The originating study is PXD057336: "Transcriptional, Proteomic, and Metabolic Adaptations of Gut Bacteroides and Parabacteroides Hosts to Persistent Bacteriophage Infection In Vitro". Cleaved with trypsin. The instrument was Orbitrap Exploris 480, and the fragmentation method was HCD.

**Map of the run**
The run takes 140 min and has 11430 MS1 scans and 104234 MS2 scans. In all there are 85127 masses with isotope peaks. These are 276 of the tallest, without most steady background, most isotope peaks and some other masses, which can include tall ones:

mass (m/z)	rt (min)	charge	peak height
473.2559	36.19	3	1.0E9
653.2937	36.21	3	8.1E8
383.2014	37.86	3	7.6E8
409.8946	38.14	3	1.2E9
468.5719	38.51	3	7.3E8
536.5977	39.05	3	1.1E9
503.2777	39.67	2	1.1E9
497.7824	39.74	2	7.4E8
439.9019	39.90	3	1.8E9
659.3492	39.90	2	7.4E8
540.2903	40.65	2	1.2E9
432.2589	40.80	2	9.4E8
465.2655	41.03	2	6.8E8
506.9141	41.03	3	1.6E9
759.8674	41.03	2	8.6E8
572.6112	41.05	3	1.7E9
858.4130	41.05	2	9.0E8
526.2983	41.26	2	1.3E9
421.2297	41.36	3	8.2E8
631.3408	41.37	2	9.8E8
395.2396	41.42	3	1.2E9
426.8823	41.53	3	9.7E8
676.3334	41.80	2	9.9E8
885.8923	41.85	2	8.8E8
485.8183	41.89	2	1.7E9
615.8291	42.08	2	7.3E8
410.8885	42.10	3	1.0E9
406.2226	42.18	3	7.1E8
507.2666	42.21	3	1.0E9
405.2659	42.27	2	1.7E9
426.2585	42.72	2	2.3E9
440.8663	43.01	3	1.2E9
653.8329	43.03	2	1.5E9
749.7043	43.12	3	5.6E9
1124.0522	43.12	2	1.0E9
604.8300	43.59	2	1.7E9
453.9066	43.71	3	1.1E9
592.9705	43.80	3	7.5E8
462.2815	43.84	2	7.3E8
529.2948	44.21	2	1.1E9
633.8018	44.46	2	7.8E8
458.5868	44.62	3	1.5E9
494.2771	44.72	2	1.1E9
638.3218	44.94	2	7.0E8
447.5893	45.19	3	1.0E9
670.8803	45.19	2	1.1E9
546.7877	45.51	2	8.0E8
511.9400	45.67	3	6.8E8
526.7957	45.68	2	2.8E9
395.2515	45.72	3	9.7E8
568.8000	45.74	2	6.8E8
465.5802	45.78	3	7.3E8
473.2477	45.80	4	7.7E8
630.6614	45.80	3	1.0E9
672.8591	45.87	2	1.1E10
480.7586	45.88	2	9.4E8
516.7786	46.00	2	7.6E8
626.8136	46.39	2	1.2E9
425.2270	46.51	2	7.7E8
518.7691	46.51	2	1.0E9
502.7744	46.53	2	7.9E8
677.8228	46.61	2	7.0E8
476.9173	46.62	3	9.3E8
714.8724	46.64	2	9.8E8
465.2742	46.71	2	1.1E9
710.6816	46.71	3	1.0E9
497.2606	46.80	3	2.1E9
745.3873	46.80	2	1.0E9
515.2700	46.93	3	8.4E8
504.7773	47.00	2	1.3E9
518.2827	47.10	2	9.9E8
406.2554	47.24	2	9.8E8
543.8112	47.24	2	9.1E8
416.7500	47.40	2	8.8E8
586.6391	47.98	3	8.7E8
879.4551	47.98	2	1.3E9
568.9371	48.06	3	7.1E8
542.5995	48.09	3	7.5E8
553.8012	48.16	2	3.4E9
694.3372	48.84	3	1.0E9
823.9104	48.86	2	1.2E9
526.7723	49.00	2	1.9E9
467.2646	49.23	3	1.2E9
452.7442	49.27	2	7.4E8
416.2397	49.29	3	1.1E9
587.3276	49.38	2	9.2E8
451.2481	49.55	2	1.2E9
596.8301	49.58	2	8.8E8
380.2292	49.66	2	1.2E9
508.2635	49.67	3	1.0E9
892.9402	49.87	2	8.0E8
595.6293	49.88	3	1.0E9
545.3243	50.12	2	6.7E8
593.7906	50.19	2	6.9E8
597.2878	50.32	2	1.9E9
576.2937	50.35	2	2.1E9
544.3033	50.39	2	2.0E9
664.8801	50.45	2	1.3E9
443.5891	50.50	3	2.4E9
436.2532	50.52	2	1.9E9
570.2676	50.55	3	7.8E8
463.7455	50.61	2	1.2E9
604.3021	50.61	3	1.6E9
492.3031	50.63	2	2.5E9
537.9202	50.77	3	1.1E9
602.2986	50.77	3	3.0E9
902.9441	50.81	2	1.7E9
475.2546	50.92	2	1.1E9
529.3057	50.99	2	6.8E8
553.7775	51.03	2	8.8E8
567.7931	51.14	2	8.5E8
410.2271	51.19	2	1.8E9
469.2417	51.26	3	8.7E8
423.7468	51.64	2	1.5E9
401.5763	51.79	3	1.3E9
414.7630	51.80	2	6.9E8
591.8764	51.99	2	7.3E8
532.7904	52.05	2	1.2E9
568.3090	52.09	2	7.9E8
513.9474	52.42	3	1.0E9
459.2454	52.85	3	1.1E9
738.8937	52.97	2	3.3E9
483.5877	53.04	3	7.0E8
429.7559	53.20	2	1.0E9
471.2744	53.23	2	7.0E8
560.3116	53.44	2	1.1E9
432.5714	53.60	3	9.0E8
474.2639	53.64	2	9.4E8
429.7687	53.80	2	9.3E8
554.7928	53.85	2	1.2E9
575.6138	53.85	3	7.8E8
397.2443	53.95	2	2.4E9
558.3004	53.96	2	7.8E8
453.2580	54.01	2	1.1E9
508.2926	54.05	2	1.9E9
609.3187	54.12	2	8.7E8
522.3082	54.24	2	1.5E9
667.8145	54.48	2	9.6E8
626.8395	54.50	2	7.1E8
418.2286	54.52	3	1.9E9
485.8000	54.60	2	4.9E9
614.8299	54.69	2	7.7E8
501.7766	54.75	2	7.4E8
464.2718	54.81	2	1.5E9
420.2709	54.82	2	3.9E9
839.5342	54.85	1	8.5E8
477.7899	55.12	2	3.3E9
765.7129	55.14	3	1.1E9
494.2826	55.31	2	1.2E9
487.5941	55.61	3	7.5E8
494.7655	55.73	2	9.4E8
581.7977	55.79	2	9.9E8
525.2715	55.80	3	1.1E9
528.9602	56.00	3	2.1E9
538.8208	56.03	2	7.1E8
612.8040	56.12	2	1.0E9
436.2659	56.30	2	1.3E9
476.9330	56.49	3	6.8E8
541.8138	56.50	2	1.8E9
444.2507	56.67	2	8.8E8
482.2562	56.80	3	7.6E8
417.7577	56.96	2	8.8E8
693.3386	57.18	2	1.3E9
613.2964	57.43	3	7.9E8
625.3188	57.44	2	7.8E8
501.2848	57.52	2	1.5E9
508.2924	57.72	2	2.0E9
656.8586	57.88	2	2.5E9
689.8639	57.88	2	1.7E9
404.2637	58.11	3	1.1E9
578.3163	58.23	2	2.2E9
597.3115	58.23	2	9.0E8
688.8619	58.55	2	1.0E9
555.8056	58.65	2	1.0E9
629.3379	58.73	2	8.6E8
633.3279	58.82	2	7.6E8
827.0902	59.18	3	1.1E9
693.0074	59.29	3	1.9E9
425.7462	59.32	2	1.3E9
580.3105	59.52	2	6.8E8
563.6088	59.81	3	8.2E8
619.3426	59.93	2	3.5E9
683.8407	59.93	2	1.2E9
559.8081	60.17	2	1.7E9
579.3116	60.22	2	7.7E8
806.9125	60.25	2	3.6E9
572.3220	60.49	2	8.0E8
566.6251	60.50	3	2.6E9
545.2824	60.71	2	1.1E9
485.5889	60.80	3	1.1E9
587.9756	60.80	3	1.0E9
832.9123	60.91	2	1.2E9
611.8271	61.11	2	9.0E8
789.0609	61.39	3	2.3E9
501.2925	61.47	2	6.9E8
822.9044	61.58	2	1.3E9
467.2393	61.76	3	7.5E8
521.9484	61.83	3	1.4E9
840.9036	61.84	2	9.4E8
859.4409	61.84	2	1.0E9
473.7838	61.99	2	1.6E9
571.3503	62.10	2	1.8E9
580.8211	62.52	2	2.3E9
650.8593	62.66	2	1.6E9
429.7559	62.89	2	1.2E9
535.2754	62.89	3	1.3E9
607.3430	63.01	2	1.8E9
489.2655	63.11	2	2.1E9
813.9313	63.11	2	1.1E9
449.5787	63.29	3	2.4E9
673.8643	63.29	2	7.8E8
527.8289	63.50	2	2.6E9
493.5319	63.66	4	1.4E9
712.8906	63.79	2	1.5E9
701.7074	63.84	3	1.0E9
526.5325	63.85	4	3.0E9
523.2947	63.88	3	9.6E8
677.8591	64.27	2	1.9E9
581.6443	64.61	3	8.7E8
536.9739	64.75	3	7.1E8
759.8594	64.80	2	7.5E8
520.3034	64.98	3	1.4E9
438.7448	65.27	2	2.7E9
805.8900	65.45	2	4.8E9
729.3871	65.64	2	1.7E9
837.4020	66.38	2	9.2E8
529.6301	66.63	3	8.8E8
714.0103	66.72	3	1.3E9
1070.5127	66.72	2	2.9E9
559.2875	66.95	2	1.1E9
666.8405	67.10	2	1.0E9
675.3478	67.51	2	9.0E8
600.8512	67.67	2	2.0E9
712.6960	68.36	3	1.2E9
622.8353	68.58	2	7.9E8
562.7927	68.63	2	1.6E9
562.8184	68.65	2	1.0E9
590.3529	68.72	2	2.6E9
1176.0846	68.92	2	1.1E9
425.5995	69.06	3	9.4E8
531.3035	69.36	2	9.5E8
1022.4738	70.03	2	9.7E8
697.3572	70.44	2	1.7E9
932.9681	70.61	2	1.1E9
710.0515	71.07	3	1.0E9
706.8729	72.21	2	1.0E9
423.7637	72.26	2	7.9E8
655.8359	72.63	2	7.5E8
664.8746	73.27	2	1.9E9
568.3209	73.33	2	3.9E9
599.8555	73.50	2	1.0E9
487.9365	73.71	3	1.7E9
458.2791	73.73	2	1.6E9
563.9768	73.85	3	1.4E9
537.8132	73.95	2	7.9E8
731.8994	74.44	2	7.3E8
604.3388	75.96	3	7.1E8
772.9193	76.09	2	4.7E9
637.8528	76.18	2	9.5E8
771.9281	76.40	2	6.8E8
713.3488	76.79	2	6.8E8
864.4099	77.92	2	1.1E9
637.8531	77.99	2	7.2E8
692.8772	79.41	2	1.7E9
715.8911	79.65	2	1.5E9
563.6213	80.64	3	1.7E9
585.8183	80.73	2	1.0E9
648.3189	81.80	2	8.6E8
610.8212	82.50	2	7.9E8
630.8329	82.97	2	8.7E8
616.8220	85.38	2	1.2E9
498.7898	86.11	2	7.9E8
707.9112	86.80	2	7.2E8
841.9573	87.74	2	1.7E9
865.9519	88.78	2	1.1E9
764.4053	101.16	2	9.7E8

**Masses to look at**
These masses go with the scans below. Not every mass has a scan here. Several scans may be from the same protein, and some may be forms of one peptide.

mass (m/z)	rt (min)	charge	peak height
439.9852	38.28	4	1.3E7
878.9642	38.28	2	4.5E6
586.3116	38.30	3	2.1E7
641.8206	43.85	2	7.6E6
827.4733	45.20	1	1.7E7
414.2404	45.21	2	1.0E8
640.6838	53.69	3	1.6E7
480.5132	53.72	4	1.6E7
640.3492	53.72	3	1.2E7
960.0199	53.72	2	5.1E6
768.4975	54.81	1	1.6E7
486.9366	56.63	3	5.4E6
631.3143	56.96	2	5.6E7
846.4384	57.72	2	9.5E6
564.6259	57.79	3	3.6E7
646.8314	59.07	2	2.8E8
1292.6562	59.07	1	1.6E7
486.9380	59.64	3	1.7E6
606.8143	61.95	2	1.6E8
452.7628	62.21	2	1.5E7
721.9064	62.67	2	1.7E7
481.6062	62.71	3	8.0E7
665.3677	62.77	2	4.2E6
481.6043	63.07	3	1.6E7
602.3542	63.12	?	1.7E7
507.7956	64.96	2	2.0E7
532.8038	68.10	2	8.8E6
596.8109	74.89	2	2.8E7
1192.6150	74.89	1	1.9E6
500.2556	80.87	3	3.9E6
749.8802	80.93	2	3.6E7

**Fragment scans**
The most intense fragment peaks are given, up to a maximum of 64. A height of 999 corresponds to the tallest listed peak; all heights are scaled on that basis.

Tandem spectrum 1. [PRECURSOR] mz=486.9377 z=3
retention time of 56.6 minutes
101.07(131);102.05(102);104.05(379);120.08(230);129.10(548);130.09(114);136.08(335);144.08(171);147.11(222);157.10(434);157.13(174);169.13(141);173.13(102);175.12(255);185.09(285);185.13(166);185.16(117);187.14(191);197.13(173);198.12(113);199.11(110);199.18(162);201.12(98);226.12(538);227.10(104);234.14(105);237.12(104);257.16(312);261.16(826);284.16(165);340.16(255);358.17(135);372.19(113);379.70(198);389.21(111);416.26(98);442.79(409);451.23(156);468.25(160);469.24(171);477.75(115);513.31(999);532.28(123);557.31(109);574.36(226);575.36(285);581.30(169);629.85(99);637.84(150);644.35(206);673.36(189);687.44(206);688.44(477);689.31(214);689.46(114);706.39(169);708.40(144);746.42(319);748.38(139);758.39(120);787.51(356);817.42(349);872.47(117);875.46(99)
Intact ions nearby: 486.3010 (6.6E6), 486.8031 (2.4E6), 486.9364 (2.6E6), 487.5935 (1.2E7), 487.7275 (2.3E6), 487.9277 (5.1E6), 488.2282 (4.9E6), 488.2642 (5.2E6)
Potential peptides:
#1 IAILM[Oxidation]DTKGPEVR | strong, 90%
Source protein: Pyruvate kinase (pyk, A0A6N2QYU3, Bacteroides intestinalis)
Assignments: 102.05 is imm(E) | 104.05 is imm(M) | 157.13 is a_2 | 175.12 is y_1 | 185.13 is b_2 | 257.16 is y_2-NH3 | 557.31 is y_5 | 581.30 is y_10++ | 637.84 is y_11++ | 673.36 is b_6
Probably co-isolated: KIGFEGGQMPLQR, charge 3, m/z 487.59; its peaks: 416.26 is y_3 | 513.31 is y_4 | 644.35 is y_5 | 817.42 is b_8

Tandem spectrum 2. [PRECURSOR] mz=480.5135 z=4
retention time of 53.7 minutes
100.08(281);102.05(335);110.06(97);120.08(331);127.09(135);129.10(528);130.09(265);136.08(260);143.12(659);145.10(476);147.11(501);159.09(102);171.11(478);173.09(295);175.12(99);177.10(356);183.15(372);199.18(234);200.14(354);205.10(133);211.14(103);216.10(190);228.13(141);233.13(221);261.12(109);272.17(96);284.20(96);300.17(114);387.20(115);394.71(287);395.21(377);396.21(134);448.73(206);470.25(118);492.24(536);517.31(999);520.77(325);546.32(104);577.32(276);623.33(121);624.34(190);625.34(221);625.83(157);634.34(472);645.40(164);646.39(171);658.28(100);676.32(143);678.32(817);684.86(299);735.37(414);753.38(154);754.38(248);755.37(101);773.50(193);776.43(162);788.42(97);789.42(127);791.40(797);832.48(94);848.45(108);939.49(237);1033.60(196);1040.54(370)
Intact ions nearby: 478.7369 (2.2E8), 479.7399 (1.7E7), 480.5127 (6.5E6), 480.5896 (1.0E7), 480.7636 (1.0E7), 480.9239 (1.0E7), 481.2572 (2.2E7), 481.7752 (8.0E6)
Potential peptides:
#1 TTIC[Carbamidomethyl]AEPIPYKVGDKVK | strong, 90%
Source protein: Pyruvate kinase (pyk, A0A6N2QYU3, Bacteroides intestinalis)
Assignments: 102.05 is imm(E) | 129.10 is y_1-H2O | 130.09 is y_1-NH3 | 136.08 is imm(Y) | 147.11 is y_1 | 517.31 is y_9++ | 546.32 is y_5 | 645.40 is y_6 | 658.28 is b_6-H2O | 773.50 is y_7 | 1033.60 is y_9

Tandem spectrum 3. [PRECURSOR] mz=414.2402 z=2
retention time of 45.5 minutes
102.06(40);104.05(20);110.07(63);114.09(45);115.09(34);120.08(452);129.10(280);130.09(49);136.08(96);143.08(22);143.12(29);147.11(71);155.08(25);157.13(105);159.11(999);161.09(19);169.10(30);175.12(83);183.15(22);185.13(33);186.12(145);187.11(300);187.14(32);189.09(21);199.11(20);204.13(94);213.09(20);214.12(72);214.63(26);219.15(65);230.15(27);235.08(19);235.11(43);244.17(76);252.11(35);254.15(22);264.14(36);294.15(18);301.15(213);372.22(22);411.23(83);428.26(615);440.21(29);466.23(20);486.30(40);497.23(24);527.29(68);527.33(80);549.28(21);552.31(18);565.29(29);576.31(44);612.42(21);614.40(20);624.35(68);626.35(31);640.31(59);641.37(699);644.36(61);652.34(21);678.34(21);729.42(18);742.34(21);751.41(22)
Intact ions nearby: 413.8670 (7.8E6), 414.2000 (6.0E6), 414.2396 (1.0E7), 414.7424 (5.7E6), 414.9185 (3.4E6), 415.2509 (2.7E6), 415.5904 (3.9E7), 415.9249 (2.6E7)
Potential peptides:
#1 SVNVPGVR | strong, 95%
Source protein: Pyruvate kinase (pyk, A0A6N2QYU3, Bacteroides intestinalis)
Assignments: 155.08 is internal-PG | 159.11 is a_2 | 169.10 is b_2-H2O | 175.12 is y_1 | 186.12 is internal-VN-CO | 187.11 is b_2 | 214.12 is internal-VN | 214.63 is y_4++ | 254.15 is internal-VPG | 301.15 is b_3 | 411.23 is y_4-NH3 | 428.26 is y_4 | 527.33 is y_5 | 624.35 is y_6-NH3 | 641.37 is y_6

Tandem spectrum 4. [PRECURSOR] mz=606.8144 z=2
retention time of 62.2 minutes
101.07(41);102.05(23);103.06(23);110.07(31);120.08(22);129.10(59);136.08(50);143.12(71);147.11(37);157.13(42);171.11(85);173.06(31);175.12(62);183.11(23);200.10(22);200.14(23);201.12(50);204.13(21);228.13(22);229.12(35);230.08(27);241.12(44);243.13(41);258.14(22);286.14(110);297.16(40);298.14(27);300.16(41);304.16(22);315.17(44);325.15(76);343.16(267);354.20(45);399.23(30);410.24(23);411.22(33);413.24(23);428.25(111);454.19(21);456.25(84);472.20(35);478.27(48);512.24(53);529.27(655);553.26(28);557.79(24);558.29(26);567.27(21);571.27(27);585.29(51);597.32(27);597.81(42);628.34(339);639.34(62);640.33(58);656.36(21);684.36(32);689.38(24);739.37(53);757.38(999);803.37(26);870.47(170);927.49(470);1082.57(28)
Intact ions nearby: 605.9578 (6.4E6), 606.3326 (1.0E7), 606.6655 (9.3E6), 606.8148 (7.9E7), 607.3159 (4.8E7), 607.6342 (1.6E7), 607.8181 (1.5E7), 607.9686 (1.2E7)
Potential peptides:
#1 GDLGIEVPQER | very strong, 99%
Source protein: Pyruvate kinase (pyk, A0A6N2QYU3, Bacteroides intestinalis)
Assignments: 101.07 is imm(Q) | 102.05 is imm(E) | 143.12 is internal-LG-CO | 171.11 is internal-LG | 173.06 is b_2 | 175.12 is y_1 | 201.12 is internal-DL-CO | 229.12 is internal-DL | 243.13 is internal-IE | 258.14 is a_3 | 286.14 is b_3 | 300.16 is internal-GIE | 304.16 is y_2 | 315.17 is a_4 | 325.15 is b_4-H2O | 343.16 is b_4 | 399.23 is internal-DLGI | 413.24 is internal-LGIE | 428.25 is a_5 | 456.25 is b_5 | 529.27 is y_4 | 585.29 is b_6 | 597.81 is prec-H2O++ | 628.34 is y_5 | 656.36 is a_7 | 684.36 is b_7 | 739.37 is y_6-H2O | 757.38 is y_6 | 870.47 is y_7 | 927.49 is y_8

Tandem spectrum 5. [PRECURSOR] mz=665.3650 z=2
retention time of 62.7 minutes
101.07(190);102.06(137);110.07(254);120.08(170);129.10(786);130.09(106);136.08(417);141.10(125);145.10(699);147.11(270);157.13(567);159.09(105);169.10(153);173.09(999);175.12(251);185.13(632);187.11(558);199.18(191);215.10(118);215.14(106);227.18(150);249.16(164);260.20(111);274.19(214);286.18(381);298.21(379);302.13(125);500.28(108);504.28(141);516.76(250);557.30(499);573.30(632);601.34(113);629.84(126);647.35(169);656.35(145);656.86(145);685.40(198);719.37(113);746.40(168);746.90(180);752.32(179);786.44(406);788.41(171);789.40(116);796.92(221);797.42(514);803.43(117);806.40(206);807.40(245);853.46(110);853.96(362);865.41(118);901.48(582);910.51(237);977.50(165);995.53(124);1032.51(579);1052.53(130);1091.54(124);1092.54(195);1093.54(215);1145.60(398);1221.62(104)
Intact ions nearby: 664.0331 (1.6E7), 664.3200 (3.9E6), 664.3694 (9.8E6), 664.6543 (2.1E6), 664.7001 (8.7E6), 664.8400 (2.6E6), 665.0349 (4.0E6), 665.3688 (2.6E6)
Compared with scan 1, this peptide measures about 129.08 Da lighter. Recurring here: scan 1's y_1 and y_5. Moved by the same mass, divided by the ion's charge: that scan's y_10++ to 516.76 (y_9++ here), y_11++ to 573.30 (y_10++ here).
Potential peptides:
#1 AILMDTKGPEVR | very strong, 99%
Source protein: Pyruvate kinase (pyk, A0A6N2QYU3, Bacteroides intestinalis)
Assignments: 102.06 is imm(E) | 157.13 is a_2 | 175.12 is y_1 | 185.13 is b_2 | 274.19 is y_2 | 298.21 is b_3 | 500.28 is y_4 | 516.76 is y_9++ | 557.30 is y_5 | 573.30 is y_10++ | 629.84 is y_11++ | 685.40 is y_6 | 786.44 is y_7 | 901.48 is y_8 | 1032.51 is y_9 | 1145.60 is y_10

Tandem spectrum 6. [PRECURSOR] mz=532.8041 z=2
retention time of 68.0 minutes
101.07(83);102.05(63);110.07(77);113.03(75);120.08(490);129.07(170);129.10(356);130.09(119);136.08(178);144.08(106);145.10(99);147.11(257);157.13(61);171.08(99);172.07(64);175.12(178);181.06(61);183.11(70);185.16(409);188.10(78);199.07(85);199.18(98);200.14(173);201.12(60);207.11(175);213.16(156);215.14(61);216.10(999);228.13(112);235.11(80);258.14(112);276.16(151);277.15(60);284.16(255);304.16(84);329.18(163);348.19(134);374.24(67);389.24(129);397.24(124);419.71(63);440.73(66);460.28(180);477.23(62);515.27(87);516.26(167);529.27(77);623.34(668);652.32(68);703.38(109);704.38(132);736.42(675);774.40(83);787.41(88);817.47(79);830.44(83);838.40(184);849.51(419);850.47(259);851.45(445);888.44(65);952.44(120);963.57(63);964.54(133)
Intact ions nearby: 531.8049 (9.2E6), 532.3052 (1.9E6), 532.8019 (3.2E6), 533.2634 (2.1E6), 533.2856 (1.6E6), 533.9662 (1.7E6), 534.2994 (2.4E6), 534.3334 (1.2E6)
Potential peptides:
#1 TNILYAIEK | very strong, 99%
Source protein: Pyruvate kinase (pyk, A0A6N2QYU3, Bacteroides intestinalis)
Assignments: 102.05 is imm(E) | 129.10 is y_1-H2O | 130.09 is y_1-NH3 | 136.08 is imm(Y) | 147.11 is y_1 | 188.10 is a_2 | 199.07 is b_2-NH3 | 216.10 is b_2 | 258.14 is y_2-H2O | 276.16 is y_2 | 329.18 is b_3 | 348.19 is internal-LYA | 389.24 is y_3 | 460.28 is y_4 | 477.23 is internal-YAIE | 623.34 is y_5 | 736.42 is y_6 | 849.51 is y_7

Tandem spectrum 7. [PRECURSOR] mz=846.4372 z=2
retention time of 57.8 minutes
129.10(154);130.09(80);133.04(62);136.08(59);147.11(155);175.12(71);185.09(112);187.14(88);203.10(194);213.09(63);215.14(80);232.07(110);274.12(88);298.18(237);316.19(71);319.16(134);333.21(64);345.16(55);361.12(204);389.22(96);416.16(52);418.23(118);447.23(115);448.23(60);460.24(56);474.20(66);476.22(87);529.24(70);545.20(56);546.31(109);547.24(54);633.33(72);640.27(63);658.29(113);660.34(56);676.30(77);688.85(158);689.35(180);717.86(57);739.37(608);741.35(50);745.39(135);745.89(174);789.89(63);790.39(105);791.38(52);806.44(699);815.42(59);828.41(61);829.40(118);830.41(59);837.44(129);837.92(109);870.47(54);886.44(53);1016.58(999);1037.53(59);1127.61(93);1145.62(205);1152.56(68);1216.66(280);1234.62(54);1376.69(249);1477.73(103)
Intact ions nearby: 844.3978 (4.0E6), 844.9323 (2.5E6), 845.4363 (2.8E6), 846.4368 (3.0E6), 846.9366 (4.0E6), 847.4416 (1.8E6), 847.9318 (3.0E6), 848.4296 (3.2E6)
Against scan 2, the neutral mass is about 227.17 Da lighter. The peaks in common include that scan's y_1. Moved by the same mass: scan 2's y_5 to 319.16 (y_3 here), y_6 to 418.23 (y_4 here), y_9 to 806.44 (y_7 here).
Potential peptides:
#1 TTIC[Carbamidomethyl]AEPIPYKVGDK | very strong, 99%
Source protein: Pyruvate kinase (pyk, A0A6N2QYU3, Bacteroides intestinalis)
Assignments: 129.10 is y_1-H2O | 130.09 is y_1-NH3 | 133.04 is imm(C(cam)) | 136.08 is imm(Y) | 147.11 is y_1 | 185.09 is b_2-H2O | 187.14 is internal-TI-CO | 203.10 is b_2 | 215.14 is internal-TI | 232.07 is internal-C[Carbamidomethyl]A | 274.12 is internal-IC[Carbamidomethyl] | 298.18 is b_3-H2O | 316.19 is b_3 | 319.16 is y_3 | 361.12 is internal-C[Carbamidomethyl]AE | 389.22 is internal-PYK | 418.23 is y_4 | 474.20 is internal-IC[Carbamidomethyl]AE | 476.22 is b_4 | 529.24 is b_5-H2O | 658.29 is b_6-H2O | 676.30 is b_6 | 688.85 is y_12++ | 689.35 is y_12++ M+1 | 745.39 is y_13++ | 745.89 is y_13++ M+1 | 806.44 is y_7 | 837.92 is prec-NH3++ | 886.44 is b_8 | 1016.58 is y_9 | 1127.61 is y_10-H2O | 1145.62 is y_10 | 1216.66 is y_11 | 1376.69 is y_12

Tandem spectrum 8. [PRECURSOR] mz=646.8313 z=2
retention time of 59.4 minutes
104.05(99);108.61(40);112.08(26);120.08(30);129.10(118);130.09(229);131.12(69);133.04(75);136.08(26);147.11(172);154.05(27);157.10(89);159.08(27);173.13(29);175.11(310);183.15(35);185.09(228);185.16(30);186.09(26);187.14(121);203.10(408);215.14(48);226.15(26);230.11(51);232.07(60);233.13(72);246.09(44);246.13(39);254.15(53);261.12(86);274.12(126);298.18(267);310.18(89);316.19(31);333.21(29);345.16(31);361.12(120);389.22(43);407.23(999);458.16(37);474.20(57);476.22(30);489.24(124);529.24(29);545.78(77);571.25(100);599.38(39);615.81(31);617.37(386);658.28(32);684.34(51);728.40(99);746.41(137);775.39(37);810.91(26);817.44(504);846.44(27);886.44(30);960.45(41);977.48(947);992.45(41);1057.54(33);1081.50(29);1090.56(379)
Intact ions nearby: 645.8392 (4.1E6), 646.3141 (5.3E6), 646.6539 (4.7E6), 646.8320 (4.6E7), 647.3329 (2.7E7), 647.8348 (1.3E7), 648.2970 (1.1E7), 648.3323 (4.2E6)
Compared with scan 7, the neutral mass is about 399.21 Da lighter. The peaks in common include scan 7's b_2, b_3, b_4, b_8 and y_1. Shifted by that mass: that scan's y_7 to 407.23 (y_3 here), y_9 to 617.37 (y_5 here), y_10 to 746.41 (y_6 here), y_11 to 817.44 (y_7 here), y_12 to 977.48 (y_8 here).
Potential peptides:
#1 TTIC[Carbamidomethyl]AEPIPYK | very strong, 99%
Source protein: Pyruvate kinase (pyk, A0A6N2QYU3, Bacteroides intestinalis)
Assignments: 129.10 is y_1-H2O | 130.09 is y_1-NH3 | 133.04 is imm(C(cam)) | 136.08 is imm(Y) | 147.11 is y_1 | 175.11 is a_2 | 185.09 is b_2-H2O | 187.14 is internal-TI-CO | 203.10 is b_2 | 215.14 is internal-TI | 232.07 is internal-C[Carbamidomethyl]A | 233.13 is internal-PY-CO | 246.13 is internal-IC[Carbamidomethyl]-CO | 261.12 is internal-PY | 274.12 is internal-IC[Carbamidomethyl] | 298.18 is b_3-H2O | 310.18 is y_2 | 316.19 is b_3 | 345.16 is internal-IC[Carbamidomethyl]A | 361.12 is internal-C[Carbamidomethyl]AE | 389.22 is y_3-H2O | 407.23 is y_3 | 474.20 is internal-IC[Carbamidomethyl]AE | 476.22 is b_4 | 489.24 is y_8++ | 529.24 is b_5-H2O | 545.78 is y_9++ | 617.37 is y_5 | 658.28 is b_6-H2O | 728.40 is y_6-H2O | 746.41 is y_6 | 817.44 is y_7 | 886.44 is b_8 | 960.45 is y_8-NH3 | 977.48 is y_8 | 1090.56 is y_9

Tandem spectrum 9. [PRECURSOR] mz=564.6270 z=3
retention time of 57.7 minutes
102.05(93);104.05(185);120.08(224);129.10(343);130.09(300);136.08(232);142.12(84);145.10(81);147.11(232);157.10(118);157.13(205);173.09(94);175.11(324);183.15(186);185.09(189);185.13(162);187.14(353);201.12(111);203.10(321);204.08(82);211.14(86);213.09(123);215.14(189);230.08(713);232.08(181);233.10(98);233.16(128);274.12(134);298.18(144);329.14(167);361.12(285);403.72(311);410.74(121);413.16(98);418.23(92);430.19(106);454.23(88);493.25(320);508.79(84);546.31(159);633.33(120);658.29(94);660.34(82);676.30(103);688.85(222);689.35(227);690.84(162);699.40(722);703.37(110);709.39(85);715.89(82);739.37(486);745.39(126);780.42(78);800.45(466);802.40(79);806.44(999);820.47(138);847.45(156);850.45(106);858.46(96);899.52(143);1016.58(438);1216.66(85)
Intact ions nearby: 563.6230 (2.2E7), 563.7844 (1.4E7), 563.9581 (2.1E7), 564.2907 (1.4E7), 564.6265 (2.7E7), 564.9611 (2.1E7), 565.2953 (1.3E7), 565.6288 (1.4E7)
The same neutral mass as scan 7, at another charge and at about the same time. Shared peaks include scan 7's b_6, y_1, y_4, y_7, y_9, y_11, y_12++ and y_13++.
Potential peptides:
#1 TTIC[Carbamidomethyl]AEPIPYKVGDK | very strong, 99%
Source protein: Pyruvate kinase (pyk, A0A6N2QYU3, Bacteroides intestinalis)
Assignments: 102.05 is imm(E) | 129.10 is y_1-H2O | 130.09 is y_1-NH3 | 136.08 is imm(Y) | 147.11 is y_1 | 175.11 is a_2 | 185.09 is b_2-H2O | 203.10 is b_2 | 298.18 is b_3-H2O | 361.12 is internal-C[Carbamidomethyl]AE | 403.72 is y_7++ | 418.23 is y_4 | 508.79 is y_9++ | 658.29 is b_6-H2O | 676.30 is b_6 | 688.85 is y_12++ | 689.35 is y_12++ M+1 | 709.39 is y_6 | 745.39 is y_13++ | 806.44 is y_7 | 1016.58 is y_9 | 1216.66 is y_11

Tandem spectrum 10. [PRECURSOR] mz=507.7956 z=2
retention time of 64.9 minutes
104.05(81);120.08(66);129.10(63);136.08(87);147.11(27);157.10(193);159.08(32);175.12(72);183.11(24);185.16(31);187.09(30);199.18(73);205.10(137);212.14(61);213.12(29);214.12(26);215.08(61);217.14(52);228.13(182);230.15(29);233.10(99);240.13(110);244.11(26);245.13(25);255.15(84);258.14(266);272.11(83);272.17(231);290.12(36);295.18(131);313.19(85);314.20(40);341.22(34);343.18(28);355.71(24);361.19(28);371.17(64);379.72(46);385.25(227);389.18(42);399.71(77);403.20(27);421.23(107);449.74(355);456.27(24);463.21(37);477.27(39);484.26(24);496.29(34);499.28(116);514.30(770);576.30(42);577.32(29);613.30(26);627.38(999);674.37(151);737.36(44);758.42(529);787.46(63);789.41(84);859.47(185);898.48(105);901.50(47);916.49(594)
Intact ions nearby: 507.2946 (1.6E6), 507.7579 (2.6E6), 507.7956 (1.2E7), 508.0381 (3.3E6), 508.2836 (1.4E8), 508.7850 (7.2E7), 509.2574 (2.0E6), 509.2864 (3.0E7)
Potential peptides:
#1 INLPSLTEK | strong, 90%
Source protein: Pyruvate kinase (pyk, A0A6N2QYU3, Bacteroides intestinalis)
Assignments: 129.10 is y_1-H2O | 147.11 is y_1 | 228.13 is b_2 | 258.14 is y_2-H2O | 341.22 is b_3 | 499.28 is prec-NH3++ | 577.32 is y_5 | 674.37 is y_6 | 787.46 is y_7 | 901.50 is y_8
Probably co-isolated: VGTMIEIPR, charge 2, m/z 508.28; its peaks: 157.10 is b_2 | 175.12 is y_1 | 272.17 is y_2 | 385.25 is y_3 | 389.18 is b_4 | 514.30 is y_4 | 627.38 is y_5 | 758.42 is y_6 | 859.47 is y_7 | 916.49 is y_8

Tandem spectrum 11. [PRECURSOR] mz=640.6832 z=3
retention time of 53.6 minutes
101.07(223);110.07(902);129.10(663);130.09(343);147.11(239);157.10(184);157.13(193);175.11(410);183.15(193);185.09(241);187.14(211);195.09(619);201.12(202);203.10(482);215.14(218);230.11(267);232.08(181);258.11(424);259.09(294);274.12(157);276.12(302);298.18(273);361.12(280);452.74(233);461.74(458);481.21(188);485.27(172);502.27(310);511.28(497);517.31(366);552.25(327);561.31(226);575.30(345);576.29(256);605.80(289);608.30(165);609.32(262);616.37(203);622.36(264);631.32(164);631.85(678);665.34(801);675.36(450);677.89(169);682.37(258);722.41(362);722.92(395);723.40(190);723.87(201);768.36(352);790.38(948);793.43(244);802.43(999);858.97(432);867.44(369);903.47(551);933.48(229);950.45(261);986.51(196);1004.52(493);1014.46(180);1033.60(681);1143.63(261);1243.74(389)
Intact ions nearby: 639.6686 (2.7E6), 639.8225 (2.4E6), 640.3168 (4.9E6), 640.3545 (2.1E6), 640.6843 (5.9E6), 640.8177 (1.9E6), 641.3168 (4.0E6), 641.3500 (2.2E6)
Potential peptides:
#1 TTIC[Carbamidomethyl]AEPIPYKVGDKVK picked at isotope +1 | strong, 90%
Source protein: Pyruvate kinase (pyk, A0A6N2QYU3, Bacteroides intestinalis)
Assignments: 129.10 is y_1-H2O | 130.09 is y_1-NH3 | 147.11 is y_1 | 175.11 is a_2 | 185.09 is b_2-H2O | 203.10 is b_2 | 298.18 is b_3-H2O | 361.12 is internal-C[Carbamidomethyl]AE | 517.31 is y_9++ | 677.89 is y_12-H2O++ | 722.41 is y_13++ | 722.92 is y_13++ M+1 | 793.43 is y_14-H2O++ | 802.43 is y_14++ | 858.97 is y_15++ | 1033.60 is y_9 | 1243.74 is y_11

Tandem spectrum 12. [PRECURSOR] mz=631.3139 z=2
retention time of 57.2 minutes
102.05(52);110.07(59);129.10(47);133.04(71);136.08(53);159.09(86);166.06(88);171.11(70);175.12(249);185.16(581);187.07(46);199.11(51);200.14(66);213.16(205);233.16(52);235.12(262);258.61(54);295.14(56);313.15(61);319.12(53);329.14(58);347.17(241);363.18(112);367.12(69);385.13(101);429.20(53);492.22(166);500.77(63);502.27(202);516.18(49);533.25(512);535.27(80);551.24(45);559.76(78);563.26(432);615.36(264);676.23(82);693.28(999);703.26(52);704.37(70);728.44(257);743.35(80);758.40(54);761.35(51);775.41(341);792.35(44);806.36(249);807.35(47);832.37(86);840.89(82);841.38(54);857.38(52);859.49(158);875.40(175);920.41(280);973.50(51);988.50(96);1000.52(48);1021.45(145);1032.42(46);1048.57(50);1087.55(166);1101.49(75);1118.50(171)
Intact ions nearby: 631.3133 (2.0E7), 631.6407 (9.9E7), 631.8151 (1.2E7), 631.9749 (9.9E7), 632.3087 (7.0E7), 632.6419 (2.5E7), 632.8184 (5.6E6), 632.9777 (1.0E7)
Potential peptides:
#1 EGSEMLINNVR | very strong, 99%
Source protein: a variant or close relative of Pyruvate kinase (pyk, A0A6N2QYU3, Bacteroides intestinalis)
Assignments: 102.05 is a_1 | 175.12 is y_1 | 187.07 is b_2 | 385.13 is b_4-H2O | 502.27 is y_4 | 516.18 is b_5-H2O | 615.36 is y_5 | 728.44 is y_6 | 859.49 is y_7
Probably co-isolated: LVPHQEAPTNIC[Carbamidomethyl]WGDR, charge 3, m/z 631.64; its peaks: 213.16 is b_2 | 533.25 is y_4 | 693.28 is y_5 | 704.37 is b_6 | 775.41 is b_7 | 806.36 is y_6 | 920.41 is y_7 | 973.50 is b_9 | 1021.45 is y_8 | 1087.55 is b_10 | 1118.50 is y_9

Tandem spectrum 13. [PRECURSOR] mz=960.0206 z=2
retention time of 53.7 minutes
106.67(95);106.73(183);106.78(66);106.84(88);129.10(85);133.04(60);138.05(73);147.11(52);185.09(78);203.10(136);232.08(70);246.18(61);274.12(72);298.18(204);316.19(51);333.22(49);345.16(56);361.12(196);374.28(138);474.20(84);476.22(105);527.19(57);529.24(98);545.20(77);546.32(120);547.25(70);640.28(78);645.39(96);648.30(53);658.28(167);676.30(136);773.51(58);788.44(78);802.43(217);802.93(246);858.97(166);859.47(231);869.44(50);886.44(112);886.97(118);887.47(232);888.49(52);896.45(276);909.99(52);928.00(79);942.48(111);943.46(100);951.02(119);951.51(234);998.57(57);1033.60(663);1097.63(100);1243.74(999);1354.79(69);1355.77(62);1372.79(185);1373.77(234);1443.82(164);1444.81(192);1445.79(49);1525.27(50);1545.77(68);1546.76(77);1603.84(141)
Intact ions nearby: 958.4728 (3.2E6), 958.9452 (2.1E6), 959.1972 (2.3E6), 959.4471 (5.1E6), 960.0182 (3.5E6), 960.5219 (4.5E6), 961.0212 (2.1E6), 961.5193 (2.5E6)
The same neutral mass as scan 2, in a different charge state and at about the same time. The peaks in common include scan 2's y_1, y_5, y_6 and y_9.
Potential peptides:
#1 TTIC[Carbamidomethyl]AEPIPYKVGDKVK | very strong, 99%
Source protein: Pyruvate kinase (pyk, A0A6N2QYU3, Bacteroides intestinalis)
Assignments: 129.10 is y_1-H2O | 133.04 is imm(C(cam)) | 147.11 is y_1 | 185.09 is b_2-H2O | 203.10 is b_2 | 232.08 is internal-C[Carbamidomethyl]A | 246.18 is y_2 | 274.12 is internal-IC[Carbamidomethyl] | 298.18 is b_3-H2O | 316.19 is b_3 | 345.16 is internal-IC[Carbamidomethyl]A | 361.12 is internal-C[Carbamidomethyl]AE | 374.28 is y_3 | 474.20 is internal-IC[Carbamidomethyl]AE | 476.22 is b_4 | 529.24 is b_5-H2O | 546.32 is y_5 | 547.25 is b_5 | 645.39 is y_6 | 648.30 is a_6 | 658.28 is b_6-H2O | 676.30 is b_6 | 802.43 is y_14++ | 802.93 is y_14++ M+1 | 858.97 is y_15++ | 859.47 is y_15++ M+1 | 886.44 is b_8 | 886.97 is b_16++ | 887.47 is b_16++ M+1 | 951.02 is prec-H2O++ | 951.51 is prec-NH3++ | 1033.60 is y_9 | 1243.74 is y_11 | 1354.79 is y_12-H2O | 1355.77 is y_12-NH3 | 1372.79 is y_12 | 1443.82 is y_13 | 1444.81 is y_13 M+1 | 1545.77 is b_14 | 1603.84 is y_14

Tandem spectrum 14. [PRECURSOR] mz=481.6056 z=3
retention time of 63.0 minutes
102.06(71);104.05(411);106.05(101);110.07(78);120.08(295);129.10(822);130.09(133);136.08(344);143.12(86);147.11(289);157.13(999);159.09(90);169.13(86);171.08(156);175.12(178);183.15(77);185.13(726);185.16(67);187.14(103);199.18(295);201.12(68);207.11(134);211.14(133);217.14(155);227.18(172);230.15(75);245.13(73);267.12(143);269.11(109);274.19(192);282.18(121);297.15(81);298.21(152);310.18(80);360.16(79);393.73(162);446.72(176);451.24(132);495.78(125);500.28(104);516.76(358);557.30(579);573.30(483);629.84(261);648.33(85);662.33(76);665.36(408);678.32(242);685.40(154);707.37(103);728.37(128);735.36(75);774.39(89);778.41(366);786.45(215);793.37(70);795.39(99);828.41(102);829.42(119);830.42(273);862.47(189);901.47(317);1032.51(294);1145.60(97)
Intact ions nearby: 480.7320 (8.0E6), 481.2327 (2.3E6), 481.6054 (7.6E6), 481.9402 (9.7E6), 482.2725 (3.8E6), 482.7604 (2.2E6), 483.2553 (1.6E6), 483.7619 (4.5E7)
Compared with scan 1, this peptide measures about 16.00 Da lighter. The peaks in common include that scan's b_2, y_1 and y_5. Moved by the same mass, divided by the ion's charge: scan 1's y_10++ to 573.30, y_11++ to 629.84.
Potential peptides:
#1 IAILMDTKGPEVR | very strong, 99%
Source protein: Pyruvate kinase (pyk, A0A6N2QYU3, Bacteroides intestinalis)
Assignments: 102.06 is imm(E) | 104.05 is imm(M) | 157.13 is a_2 | 175.12 is y_1 | 185.13 is b_2 | 199.18 is internal-IL-CO | 217.14 is internal-LM-CO | 227.18 is internal-IL | 230.15 is internal-TK | 245.13 is internal-LM | 274.19 is y_2 | 298.21 is b_3 | 360.16 is internal-LMD | 393.73 is y_7++ | 451.24 is y_8++ | 500.28 is y_4 | 516.76 is y_9++ | 557.30 is y_5 | 573.30 is y_10++ | 629.84 is y_11++ | 665.36 is y_12++ | 685.40 is y_6 | 786.45 is y_7 | 901.47 is y_8 | 1032.51 is y_9 | 1145.60 is y_10

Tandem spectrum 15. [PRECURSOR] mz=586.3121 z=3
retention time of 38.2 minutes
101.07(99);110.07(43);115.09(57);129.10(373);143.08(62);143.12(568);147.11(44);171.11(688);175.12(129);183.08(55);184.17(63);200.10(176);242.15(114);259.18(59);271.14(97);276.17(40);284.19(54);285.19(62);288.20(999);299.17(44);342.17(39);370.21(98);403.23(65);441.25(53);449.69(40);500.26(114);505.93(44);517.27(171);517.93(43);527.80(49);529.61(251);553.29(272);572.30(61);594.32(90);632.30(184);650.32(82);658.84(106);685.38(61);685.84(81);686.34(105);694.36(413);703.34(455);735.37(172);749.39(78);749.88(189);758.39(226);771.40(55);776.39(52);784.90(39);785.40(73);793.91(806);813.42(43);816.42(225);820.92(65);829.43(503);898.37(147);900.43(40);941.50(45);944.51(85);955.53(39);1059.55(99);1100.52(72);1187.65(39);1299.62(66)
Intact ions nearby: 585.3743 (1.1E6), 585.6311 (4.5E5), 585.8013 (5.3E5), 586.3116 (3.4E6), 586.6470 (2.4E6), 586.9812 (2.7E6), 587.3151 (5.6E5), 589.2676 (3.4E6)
Potential peptides:
#1 VAAQAEKDKLADNDIR | very strong, 99%
Source protein: Pyruvate kinase (pyk, A0A6N2QYU3, Bacteroides intestinalis)
Assignments: 101.07 is imm(Q) | 115.09 is internal-AA-CO | 143.08 is internal-AA | 143.12 is a_2 | 171.11 is b_2 | 175.12 is y_1 | 200.10 is internal-AQ | 242.15 is b_3 | 271.14 is internal-AAQ | 288.20 is y_2 | 370.21 is b_4 | 403.23 is y_3 | 441.25 is b_5 | 505.93 is y_13+++ | 517.27 is y_4 | 527.80 is b_10++ | 529.61 is y_14+++ | 553.29 is y_15+++ | 594.32 is y_10++ | 632.30 is y_5 | 658.84 is y_11++ | 694.36 is y_12++ | 703.34 is y_6 | 735.37 is b_14++ | 749.39 is y_13-H2O++ | 749.88 is y_13-NH3++ | 758.39 is y_13++ | 784.90 is y_14-H2O++ | 785.40 is y_14-NH3++ | 793.91 is y_14++ | 816.42 is y_7 | 820.92 is y_15-NH3++ | 829.43 is y_15++ | 941.50 is b_9 | 944.51 is y_8 | 1059.55 is y_9 | 1187.65 is y_10

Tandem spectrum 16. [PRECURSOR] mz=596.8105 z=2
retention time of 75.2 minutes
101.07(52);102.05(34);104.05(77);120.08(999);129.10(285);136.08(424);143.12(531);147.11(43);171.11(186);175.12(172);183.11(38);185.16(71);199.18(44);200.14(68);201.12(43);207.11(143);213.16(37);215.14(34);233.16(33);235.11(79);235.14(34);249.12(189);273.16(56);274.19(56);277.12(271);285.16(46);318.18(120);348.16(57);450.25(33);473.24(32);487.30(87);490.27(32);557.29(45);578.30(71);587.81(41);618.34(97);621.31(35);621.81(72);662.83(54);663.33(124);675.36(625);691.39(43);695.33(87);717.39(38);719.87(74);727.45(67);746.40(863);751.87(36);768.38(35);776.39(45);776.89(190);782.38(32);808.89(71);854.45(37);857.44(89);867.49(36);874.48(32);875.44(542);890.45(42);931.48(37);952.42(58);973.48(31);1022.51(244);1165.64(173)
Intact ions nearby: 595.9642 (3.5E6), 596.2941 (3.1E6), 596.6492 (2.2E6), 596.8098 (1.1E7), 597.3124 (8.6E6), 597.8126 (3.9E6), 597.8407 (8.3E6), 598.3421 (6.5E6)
Potential peptides:
#1 GLFEAGMNVVR | very strong, 99%
Source protein: Pyruvate kinase (pyk, A0A6N2QYU3, Bacteroides intestinalis)
Assignments: 102.05 is imm(E) | 104.05 is imm(M) | 120.08 is imm(F) | 143.12 is a_2 | 171.11 is b_2 | 175.12 is y_1 | 249.12 is internal-FE-CO | 274.19 is y_2 | 277.12 is internal-FE | 318.18 is b_3 | 348.16 is internal-FEA | 487.30 is y_4 | 587.81 is prec-H2O++ | 618.34 is y_5 | 675.36 is y_6 | 746.40 is y_7 | 875.44 is y_8 | 1022.51 is y_9
Probably co-isolated: YAAGMKPLTYLQFQR, charge 3, m/z 596.31; its peaks: 235.11 is b_2 | 450.25 is y_3 | 578.30 is y_4 | 691.39 is y_5 | 854.45 is y_6 | 1165.64 is y_9

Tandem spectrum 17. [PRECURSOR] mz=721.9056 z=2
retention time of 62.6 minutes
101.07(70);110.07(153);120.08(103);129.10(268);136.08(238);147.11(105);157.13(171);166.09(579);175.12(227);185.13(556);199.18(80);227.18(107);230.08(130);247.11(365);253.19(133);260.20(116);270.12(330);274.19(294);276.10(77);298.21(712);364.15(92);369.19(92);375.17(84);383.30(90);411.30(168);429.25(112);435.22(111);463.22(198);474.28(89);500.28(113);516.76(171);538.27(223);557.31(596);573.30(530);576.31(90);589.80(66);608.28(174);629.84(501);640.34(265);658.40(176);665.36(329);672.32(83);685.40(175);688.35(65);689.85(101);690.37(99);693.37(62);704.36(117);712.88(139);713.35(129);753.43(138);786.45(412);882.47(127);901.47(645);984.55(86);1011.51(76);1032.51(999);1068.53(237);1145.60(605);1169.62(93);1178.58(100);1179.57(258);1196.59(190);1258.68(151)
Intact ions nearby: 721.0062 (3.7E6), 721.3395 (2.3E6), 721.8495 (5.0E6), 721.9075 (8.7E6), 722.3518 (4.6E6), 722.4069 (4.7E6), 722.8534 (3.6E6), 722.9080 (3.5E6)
The same neutral mass as scan 14, at another charge and at about the same time. The peaks in common include that scan's y_7, y_8, y_9, y_9++, y_10, y_10++, y_11++ and y_12++.
Potential peptides:
#1 IAILMDTKGPEVR | very strong, 99%
Source protein: Pyruvate kinase (pyk, A0A6N2QYU3, Bacteroides intestinalis)
Assignments: 157.13 is a_2 | 175.12 is y_1 | 185.13 is b_2 | 199.18 is internal-IL-CO | 227.18 is internal-IL | 274.19 is y_2 | 298.21 is b_3 | 383.30 is a_4 | 411.30 is b_4 | 429.25 is internal-AILM | 500.28 is y_4 | 516.76 is y_9++ | 557.31 is y_5 | 573.30 is y_10++ | 576.31 is b_11-H2O++ | 629.84 is y_11++ | 665.36 is y_12++ | 685.40 is y_6 | 786.45 is y_7 | 901.47 is y_8 | 1032.51 is y_9 | 1145.60 is y_10 | 1169.62 is b_11 | 1258.68 is y_11
Probably co-isolated: VM[Oxidation]QGEEIGTLVHN, charge 2, m/z 721.85; its peaks: 247.11 is b_2 | 270.12 is y_2 | 369.19 is y_3 | 375.17 is b_3 | 640.34 is y_6 | 753.43 is y_7 | 882.47 is y_8 | 1011.51 is y_9 | 1068.53 is y_10 | 1196.59 is y_11

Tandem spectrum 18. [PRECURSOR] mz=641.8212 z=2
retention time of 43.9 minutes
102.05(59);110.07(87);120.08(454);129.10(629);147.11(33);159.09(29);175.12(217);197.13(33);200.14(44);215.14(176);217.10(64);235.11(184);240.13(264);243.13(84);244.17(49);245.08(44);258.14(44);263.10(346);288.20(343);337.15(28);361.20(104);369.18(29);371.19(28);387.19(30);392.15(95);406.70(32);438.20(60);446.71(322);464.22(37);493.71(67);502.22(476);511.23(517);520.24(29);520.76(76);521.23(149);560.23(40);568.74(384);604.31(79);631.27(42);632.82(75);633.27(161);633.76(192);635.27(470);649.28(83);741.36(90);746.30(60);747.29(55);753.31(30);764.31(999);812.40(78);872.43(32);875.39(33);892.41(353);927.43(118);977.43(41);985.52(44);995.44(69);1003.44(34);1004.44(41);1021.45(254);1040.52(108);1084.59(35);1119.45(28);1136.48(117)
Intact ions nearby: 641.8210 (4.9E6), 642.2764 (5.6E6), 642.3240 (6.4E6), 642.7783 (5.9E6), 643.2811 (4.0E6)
Potential peptides:
#1 EILDAHNSDIR | very strong, 99%
Source protein: Pyruvate kinase (pyk, A0A6N2QYU3, Bacteroides intestinalis)
Assignments: 102.05 is a_1 | 110.07 is imm(H) | 175.12 is y_1 | 215.14 is a_2 | 243.13 is b_2 | 288.20 is y_2 | 371.19 is y_6++ | 406.70 is y_7++ | 464.22 is y_8++ | 520.76 is y_9++ | 604.31 is y_5 | 632.82 is prec-H2O++ | 741.36 is y_6 | 812.40 is y_7 | 927.43 is y_8 | 977.43 is b_9-H2O | 995.44 is b_9 | 1040.52 is y_9

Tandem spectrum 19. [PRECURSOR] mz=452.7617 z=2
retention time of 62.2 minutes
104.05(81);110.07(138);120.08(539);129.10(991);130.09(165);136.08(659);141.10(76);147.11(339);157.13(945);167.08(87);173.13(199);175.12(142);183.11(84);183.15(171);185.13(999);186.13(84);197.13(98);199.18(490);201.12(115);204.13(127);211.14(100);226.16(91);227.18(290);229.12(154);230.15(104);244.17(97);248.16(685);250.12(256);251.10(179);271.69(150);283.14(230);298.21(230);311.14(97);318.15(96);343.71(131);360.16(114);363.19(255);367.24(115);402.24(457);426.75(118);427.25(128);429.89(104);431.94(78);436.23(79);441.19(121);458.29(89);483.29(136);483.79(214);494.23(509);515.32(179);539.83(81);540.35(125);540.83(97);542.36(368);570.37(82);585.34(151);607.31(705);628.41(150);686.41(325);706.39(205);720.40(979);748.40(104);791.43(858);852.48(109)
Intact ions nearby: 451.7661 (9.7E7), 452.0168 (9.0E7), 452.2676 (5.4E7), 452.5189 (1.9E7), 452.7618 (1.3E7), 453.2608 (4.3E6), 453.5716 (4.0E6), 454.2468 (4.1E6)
Against scan 14, the neutral mass is about 538.29 Da lighter. The peaks in common include scan 14's b_2 and b_3. Moved by the same mass: scan 14's y_6 to 147.11 (y_1 here), y_7 to 248.16 (y_2 here), y_8 to 363.19 (y_3 here), y_9 to 494.23 (y_4 here), y_10 to 607.31 (y_5 here).
Potential peptides:
#1 IAILMDTK | very strong, 99%
Source protein: Pyruvate kinase (pyk, A0A6N2QYU3, Bacteroides intestinalis)
Assignments: 104.05 is imm(M) | 129.10 is y_1-H2O | 130.09 is y_1-NH3 | 147.11 is y_1 | 157.13 is a_2 | 185.13 is b_2 | 186.13 is b_2 M+1 | 199.18 is internal-IL-CO | 227.18 is internal-IL | 230.15 is y_2-H2O | 248.16 is y_2 | 298.21 is b_3 | 360.16 is internal-LMD | 363.19 is y_3 | 494.23 is y_4 | 607.31 is y_5 | 720.40 is y_6 | 791.43 is y_7

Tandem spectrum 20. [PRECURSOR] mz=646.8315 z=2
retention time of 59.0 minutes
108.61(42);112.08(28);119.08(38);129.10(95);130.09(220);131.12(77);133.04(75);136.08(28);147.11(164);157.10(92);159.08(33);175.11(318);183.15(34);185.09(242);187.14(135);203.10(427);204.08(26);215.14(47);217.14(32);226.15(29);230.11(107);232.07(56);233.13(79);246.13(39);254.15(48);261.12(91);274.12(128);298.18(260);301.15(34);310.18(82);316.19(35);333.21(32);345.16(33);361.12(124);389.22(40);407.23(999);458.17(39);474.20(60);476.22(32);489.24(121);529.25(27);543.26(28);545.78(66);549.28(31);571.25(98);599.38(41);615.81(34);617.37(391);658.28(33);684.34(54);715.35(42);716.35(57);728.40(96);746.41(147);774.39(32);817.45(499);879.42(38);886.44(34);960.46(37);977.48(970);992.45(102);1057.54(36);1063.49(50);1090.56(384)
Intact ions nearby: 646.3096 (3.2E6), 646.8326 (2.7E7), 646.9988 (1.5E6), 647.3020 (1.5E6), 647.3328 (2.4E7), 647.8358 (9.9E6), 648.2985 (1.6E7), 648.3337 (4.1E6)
Same precursor as scan 8 and at about the same time. The peaks in common include that scan's y_3, y_5, y_6, y_7, y_8, y_8++, y_9 and y_9++.
Potential peptides:
#1 TTIC[Carbamidomethyl]AEPIPYK | very strong, 99%
Source protein: Pyruvate kinase (pyk, A0A6N2QYU3, Bacteroides intestinalis)
Assignments: 129.10 is y_1-H2O | 130.09 is y_1-NH3 | 133.04 is imm(C(cam)) | 136.08 is imm(Y) | 147.11 is y_1 | 175.11 is a_2 | 185.09 is b_2-H2O | 187.14 is internal-TI-CO | 203.10 is b_2 | 204.08 is internal-C[Carbamidomethyl]A-CO | 215.14 is internal-TI | 232.07 is internal-C[Carbamidomethyl]A | 233.13 is internal-PY-CO | 246.13 is internal-IC[Carbamidomethyl]-CO | 261.12 is internal-PY | 274.12 is internal-IC[Carbamidomethyl] | 298.18 is b_3-H2O | 310.18 is y_2 | 316.19 is b_3 | 345.16 is internal-IC[Carbamidomethyl]A | 361.12 is internal-C[Carbamidomethyl]AE | 389.22 is y_3-H2O | 407.23 is y_3 | 474.20 is internal-IC[Carbamidomethyl]AE | 476.22 is b_4 | 489.24 is y_8++ | 529.25 is b_5-H2O | 545.78 is y_9++ | 617.37 is y_5 | 658.28 is b_6-H2O | 728.40 is y_6-H2O | 746.41 is y_6 | 817.45 is y_7 | 886.44 is b_8 | 960.46 is y_8-NH3 | 977.48 is y_8 | 1090.56 is y_9

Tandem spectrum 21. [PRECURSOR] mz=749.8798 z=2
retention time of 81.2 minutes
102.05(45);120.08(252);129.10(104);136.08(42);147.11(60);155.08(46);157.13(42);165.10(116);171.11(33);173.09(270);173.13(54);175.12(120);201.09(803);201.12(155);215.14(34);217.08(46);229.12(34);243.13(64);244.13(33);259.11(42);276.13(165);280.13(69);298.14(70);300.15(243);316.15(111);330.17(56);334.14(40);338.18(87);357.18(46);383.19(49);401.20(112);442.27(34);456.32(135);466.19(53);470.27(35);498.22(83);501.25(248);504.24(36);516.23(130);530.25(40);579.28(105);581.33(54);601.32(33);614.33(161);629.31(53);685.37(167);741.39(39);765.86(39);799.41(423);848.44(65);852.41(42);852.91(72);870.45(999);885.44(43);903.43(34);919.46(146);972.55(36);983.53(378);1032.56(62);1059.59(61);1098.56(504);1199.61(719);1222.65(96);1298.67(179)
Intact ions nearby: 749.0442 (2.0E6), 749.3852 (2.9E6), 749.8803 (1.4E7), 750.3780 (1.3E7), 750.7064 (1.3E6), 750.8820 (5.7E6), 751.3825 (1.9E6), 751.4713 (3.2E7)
Potential peptides:
#1 AEVTDIANAIYYR | very strong, 99%
Source protein: Pyruvate kinase (pyk, A0A6N2QYU3, Bacteroides intestinalis)
Assignments: 102.05 is imm(E) | 136.08 is imm(Y) | 173.09 is a_2 | 173.13 is internal-VT-CO | 175.12 is y_1 | 201.09 is b_2 | 201.12 is internal-VT | 217.08 is internal-TD | 229.12 is internal-EV | 298.14 is internal-VTD-H2O | 300.15 is b_3 | 316.15 is internal-VTD | 330.17 is internal-EVT | 338.18 is y_2 | 383.19 is b_4-H2O | 498.22 is b_5-H2O | 501.25 is y_3 | 516.23 is b_5 | 601.32 is a_6 | 614.33 is y_4 | 629.31 is b_6 | 685.37 is y_5 | 799.41 is y_6 | 870.45 is y_7 | 983.53 is y_8 | 1098.56 is y_9 | 1199.61 is y_10 | 1298.67 is y_11

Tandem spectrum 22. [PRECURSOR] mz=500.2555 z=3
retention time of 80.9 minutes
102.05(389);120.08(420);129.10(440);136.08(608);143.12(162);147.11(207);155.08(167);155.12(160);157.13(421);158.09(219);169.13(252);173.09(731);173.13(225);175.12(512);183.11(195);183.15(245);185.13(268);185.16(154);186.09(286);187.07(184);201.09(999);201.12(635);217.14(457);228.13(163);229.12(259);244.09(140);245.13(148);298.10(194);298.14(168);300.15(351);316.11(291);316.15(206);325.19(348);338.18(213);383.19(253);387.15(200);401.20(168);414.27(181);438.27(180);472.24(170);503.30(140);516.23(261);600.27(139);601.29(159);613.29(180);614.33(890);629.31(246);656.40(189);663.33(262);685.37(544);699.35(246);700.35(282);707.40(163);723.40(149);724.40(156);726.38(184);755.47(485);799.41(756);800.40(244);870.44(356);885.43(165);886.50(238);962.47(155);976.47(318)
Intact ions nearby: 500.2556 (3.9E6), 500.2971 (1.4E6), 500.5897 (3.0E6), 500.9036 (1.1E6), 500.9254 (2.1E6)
Same neutral mass as scan 21, at another charge and at about the same time. Shared peaks include scan 21's b_5, b_6, y_1, y_2, y_4, y_5, y_6 and y_7.
Potential peptides:
#1 AEVTDIANAIYYR | very strong, 99%
Source protein: Pyruvate kinase (pyk, A0A6N2QYU3, Bacteroides intestinalis)
Assignments: 102.05 is imm(E) | 136.08 is imm(Y) | 157.13 is internal-IA-CO | 158.09 is y_1-NH3 | 173.09 is a_2 | 173.13 is internal-VT-CO | 175.12 is y_1 | 183.11 is internal-VT-H2O | 185.13 is internal-IA | 186.09 is internal-AN | 201.09 is b_2 | 201.12 is internal-VT | 229.12 is internal-EV | 298.14 is internal-VTD-H2O | 300.15 is b_3 | 316.15 is internal-VTD | 338.18 is y_2 | 383.19 is b_4-H2O | 401.20 is b_4 | 516.23 is b_5 | 614.33 is y_4 | 629.31 is b_6 | 685.37 is y_5 | 700.35 is b_7 | 799.41 is y_6 | 870.44 is y_7 | 885.43 is b_9

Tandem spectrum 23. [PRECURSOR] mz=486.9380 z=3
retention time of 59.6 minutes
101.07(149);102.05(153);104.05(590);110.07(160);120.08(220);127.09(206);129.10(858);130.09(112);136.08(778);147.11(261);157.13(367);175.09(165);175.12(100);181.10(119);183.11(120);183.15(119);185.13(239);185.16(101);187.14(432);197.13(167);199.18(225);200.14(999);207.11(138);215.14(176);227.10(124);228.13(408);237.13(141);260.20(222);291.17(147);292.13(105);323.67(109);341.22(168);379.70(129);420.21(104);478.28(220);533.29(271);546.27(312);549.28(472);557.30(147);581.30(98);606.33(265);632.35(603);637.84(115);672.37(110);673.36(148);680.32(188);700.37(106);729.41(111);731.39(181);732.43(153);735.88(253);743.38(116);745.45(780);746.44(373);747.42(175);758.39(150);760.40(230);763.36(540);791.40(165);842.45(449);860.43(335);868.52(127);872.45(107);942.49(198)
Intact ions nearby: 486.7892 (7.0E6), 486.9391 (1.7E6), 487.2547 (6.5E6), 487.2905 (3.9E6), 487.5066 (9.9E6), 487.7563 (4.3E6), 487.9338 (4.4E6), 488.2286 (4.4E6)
Same precursor as scan 1, but 3 min later. The peaks in common include that scan's b_2, b_6, y_1, y_5, y_10++ and y_11++.
Potential peptides:
#1 IAILM[Oxidation]DTKGPEVR | strong, 90%
Source protein: Pyruvate kinase (pyk, A0A6N2QYU3, Bacteroides intestinalis)
Assignments: 102.05 is imm(E) | 104.05 is imm(M) | 157.13 is a_2 | 175.12 is y_1 | 185.13 is b_2 | 557.30 is y_5 | 581.30 is y_10++ | 637.84 is y_11++ | 673.36 is b_6 | 942.49 is b_9-NH3

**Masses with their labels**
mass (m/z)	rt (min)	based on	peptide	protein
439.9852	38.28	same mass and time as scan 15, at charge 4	VAAQAEKDKLADNDIR	pyk
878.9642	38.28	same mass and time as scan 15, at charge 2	VAAQAEKDKLADNDIR	pyk
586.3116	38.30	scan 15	VAAQAEKDKLADNDIR	pyk
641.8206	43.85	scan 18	EILDAHNSDIR	pyk
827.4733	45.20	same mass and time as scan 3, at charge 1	SVNVPGVR	pyk
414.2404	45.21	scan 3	SVNVPGVR	pyk
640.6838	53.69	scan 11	TTIC[Carbamidomethyl]AEPIPYKVGDKVK picked at isotope +1	pyk
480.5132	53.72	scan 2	TTIC[Carbamidomethyl]AEPIPYKVGDKVK	pyk
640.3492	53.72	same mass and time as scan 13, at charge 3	TTIC[Carbamidomethyl]AEPIPYKVGDKVK	pyk
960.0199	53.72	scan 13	TTIC[Carbamidomethyl]AEPIPYKVGDKVK	pyk
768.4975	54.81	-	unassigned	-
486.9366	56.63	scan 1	IAILM[Oxidation]DTKGPEVR	pyk
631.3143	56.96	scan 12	EGSEMLINNVR	a variant or close relative of pyk
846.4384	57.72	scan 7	TTIC[Carbamidomethyl]AEPIPYKVGDK	pyk
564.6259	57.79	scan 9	TTIC[Carbamidomethyl]AEPIPYKVGDK	pyk
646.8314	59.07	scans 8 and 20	TTIC[Carbamidomethyl]AEPIPYK	pyk
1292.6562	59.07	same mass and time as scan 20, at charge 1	TTIC[Carbamidomethyl]AEPIPYK	pyk
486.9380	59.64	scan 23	IAILM[Oxidation]DTKGPEVR	pyk
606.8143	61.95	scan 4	GDLGIEVPQER	pyk
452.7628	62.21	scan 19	IAILMDTK	pyk
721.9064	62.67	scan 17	IAILMDTKGPEVR	pyk
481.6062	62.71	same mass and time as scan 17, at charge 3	IAILMDTKGPEVR	pyk
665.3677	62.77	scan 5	AILMDTKGPEVR	pyk
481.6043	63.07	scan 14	IAILMDTKGPEVR	pyk
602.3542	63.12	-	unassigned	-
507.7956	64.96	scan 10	INLPSLTEK	pyk
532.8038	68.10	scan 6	TNILYAIEK	pyk
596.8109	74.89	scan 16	GLFEAGMNVVR	pyk
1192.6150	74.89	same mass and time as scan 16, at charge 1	GLFEAGMNVVR	pyk
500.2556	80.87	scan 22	AEVTDIANAIYYR	pyk
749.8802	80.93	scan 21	AEVTDIANAIYYR	pyk

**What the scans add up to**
- Scans 1, 2, 3, 4, 5, 6, 7, 8, 9, 10, 11, 12, 13, 14, 15, 16, 17, 18, 19, 20, 21, 22 and 23: 15 peptides of Pyruvate kinase (pyk, A0A6N2QYU3, Bacteroides intestinalis) or of its close relatives.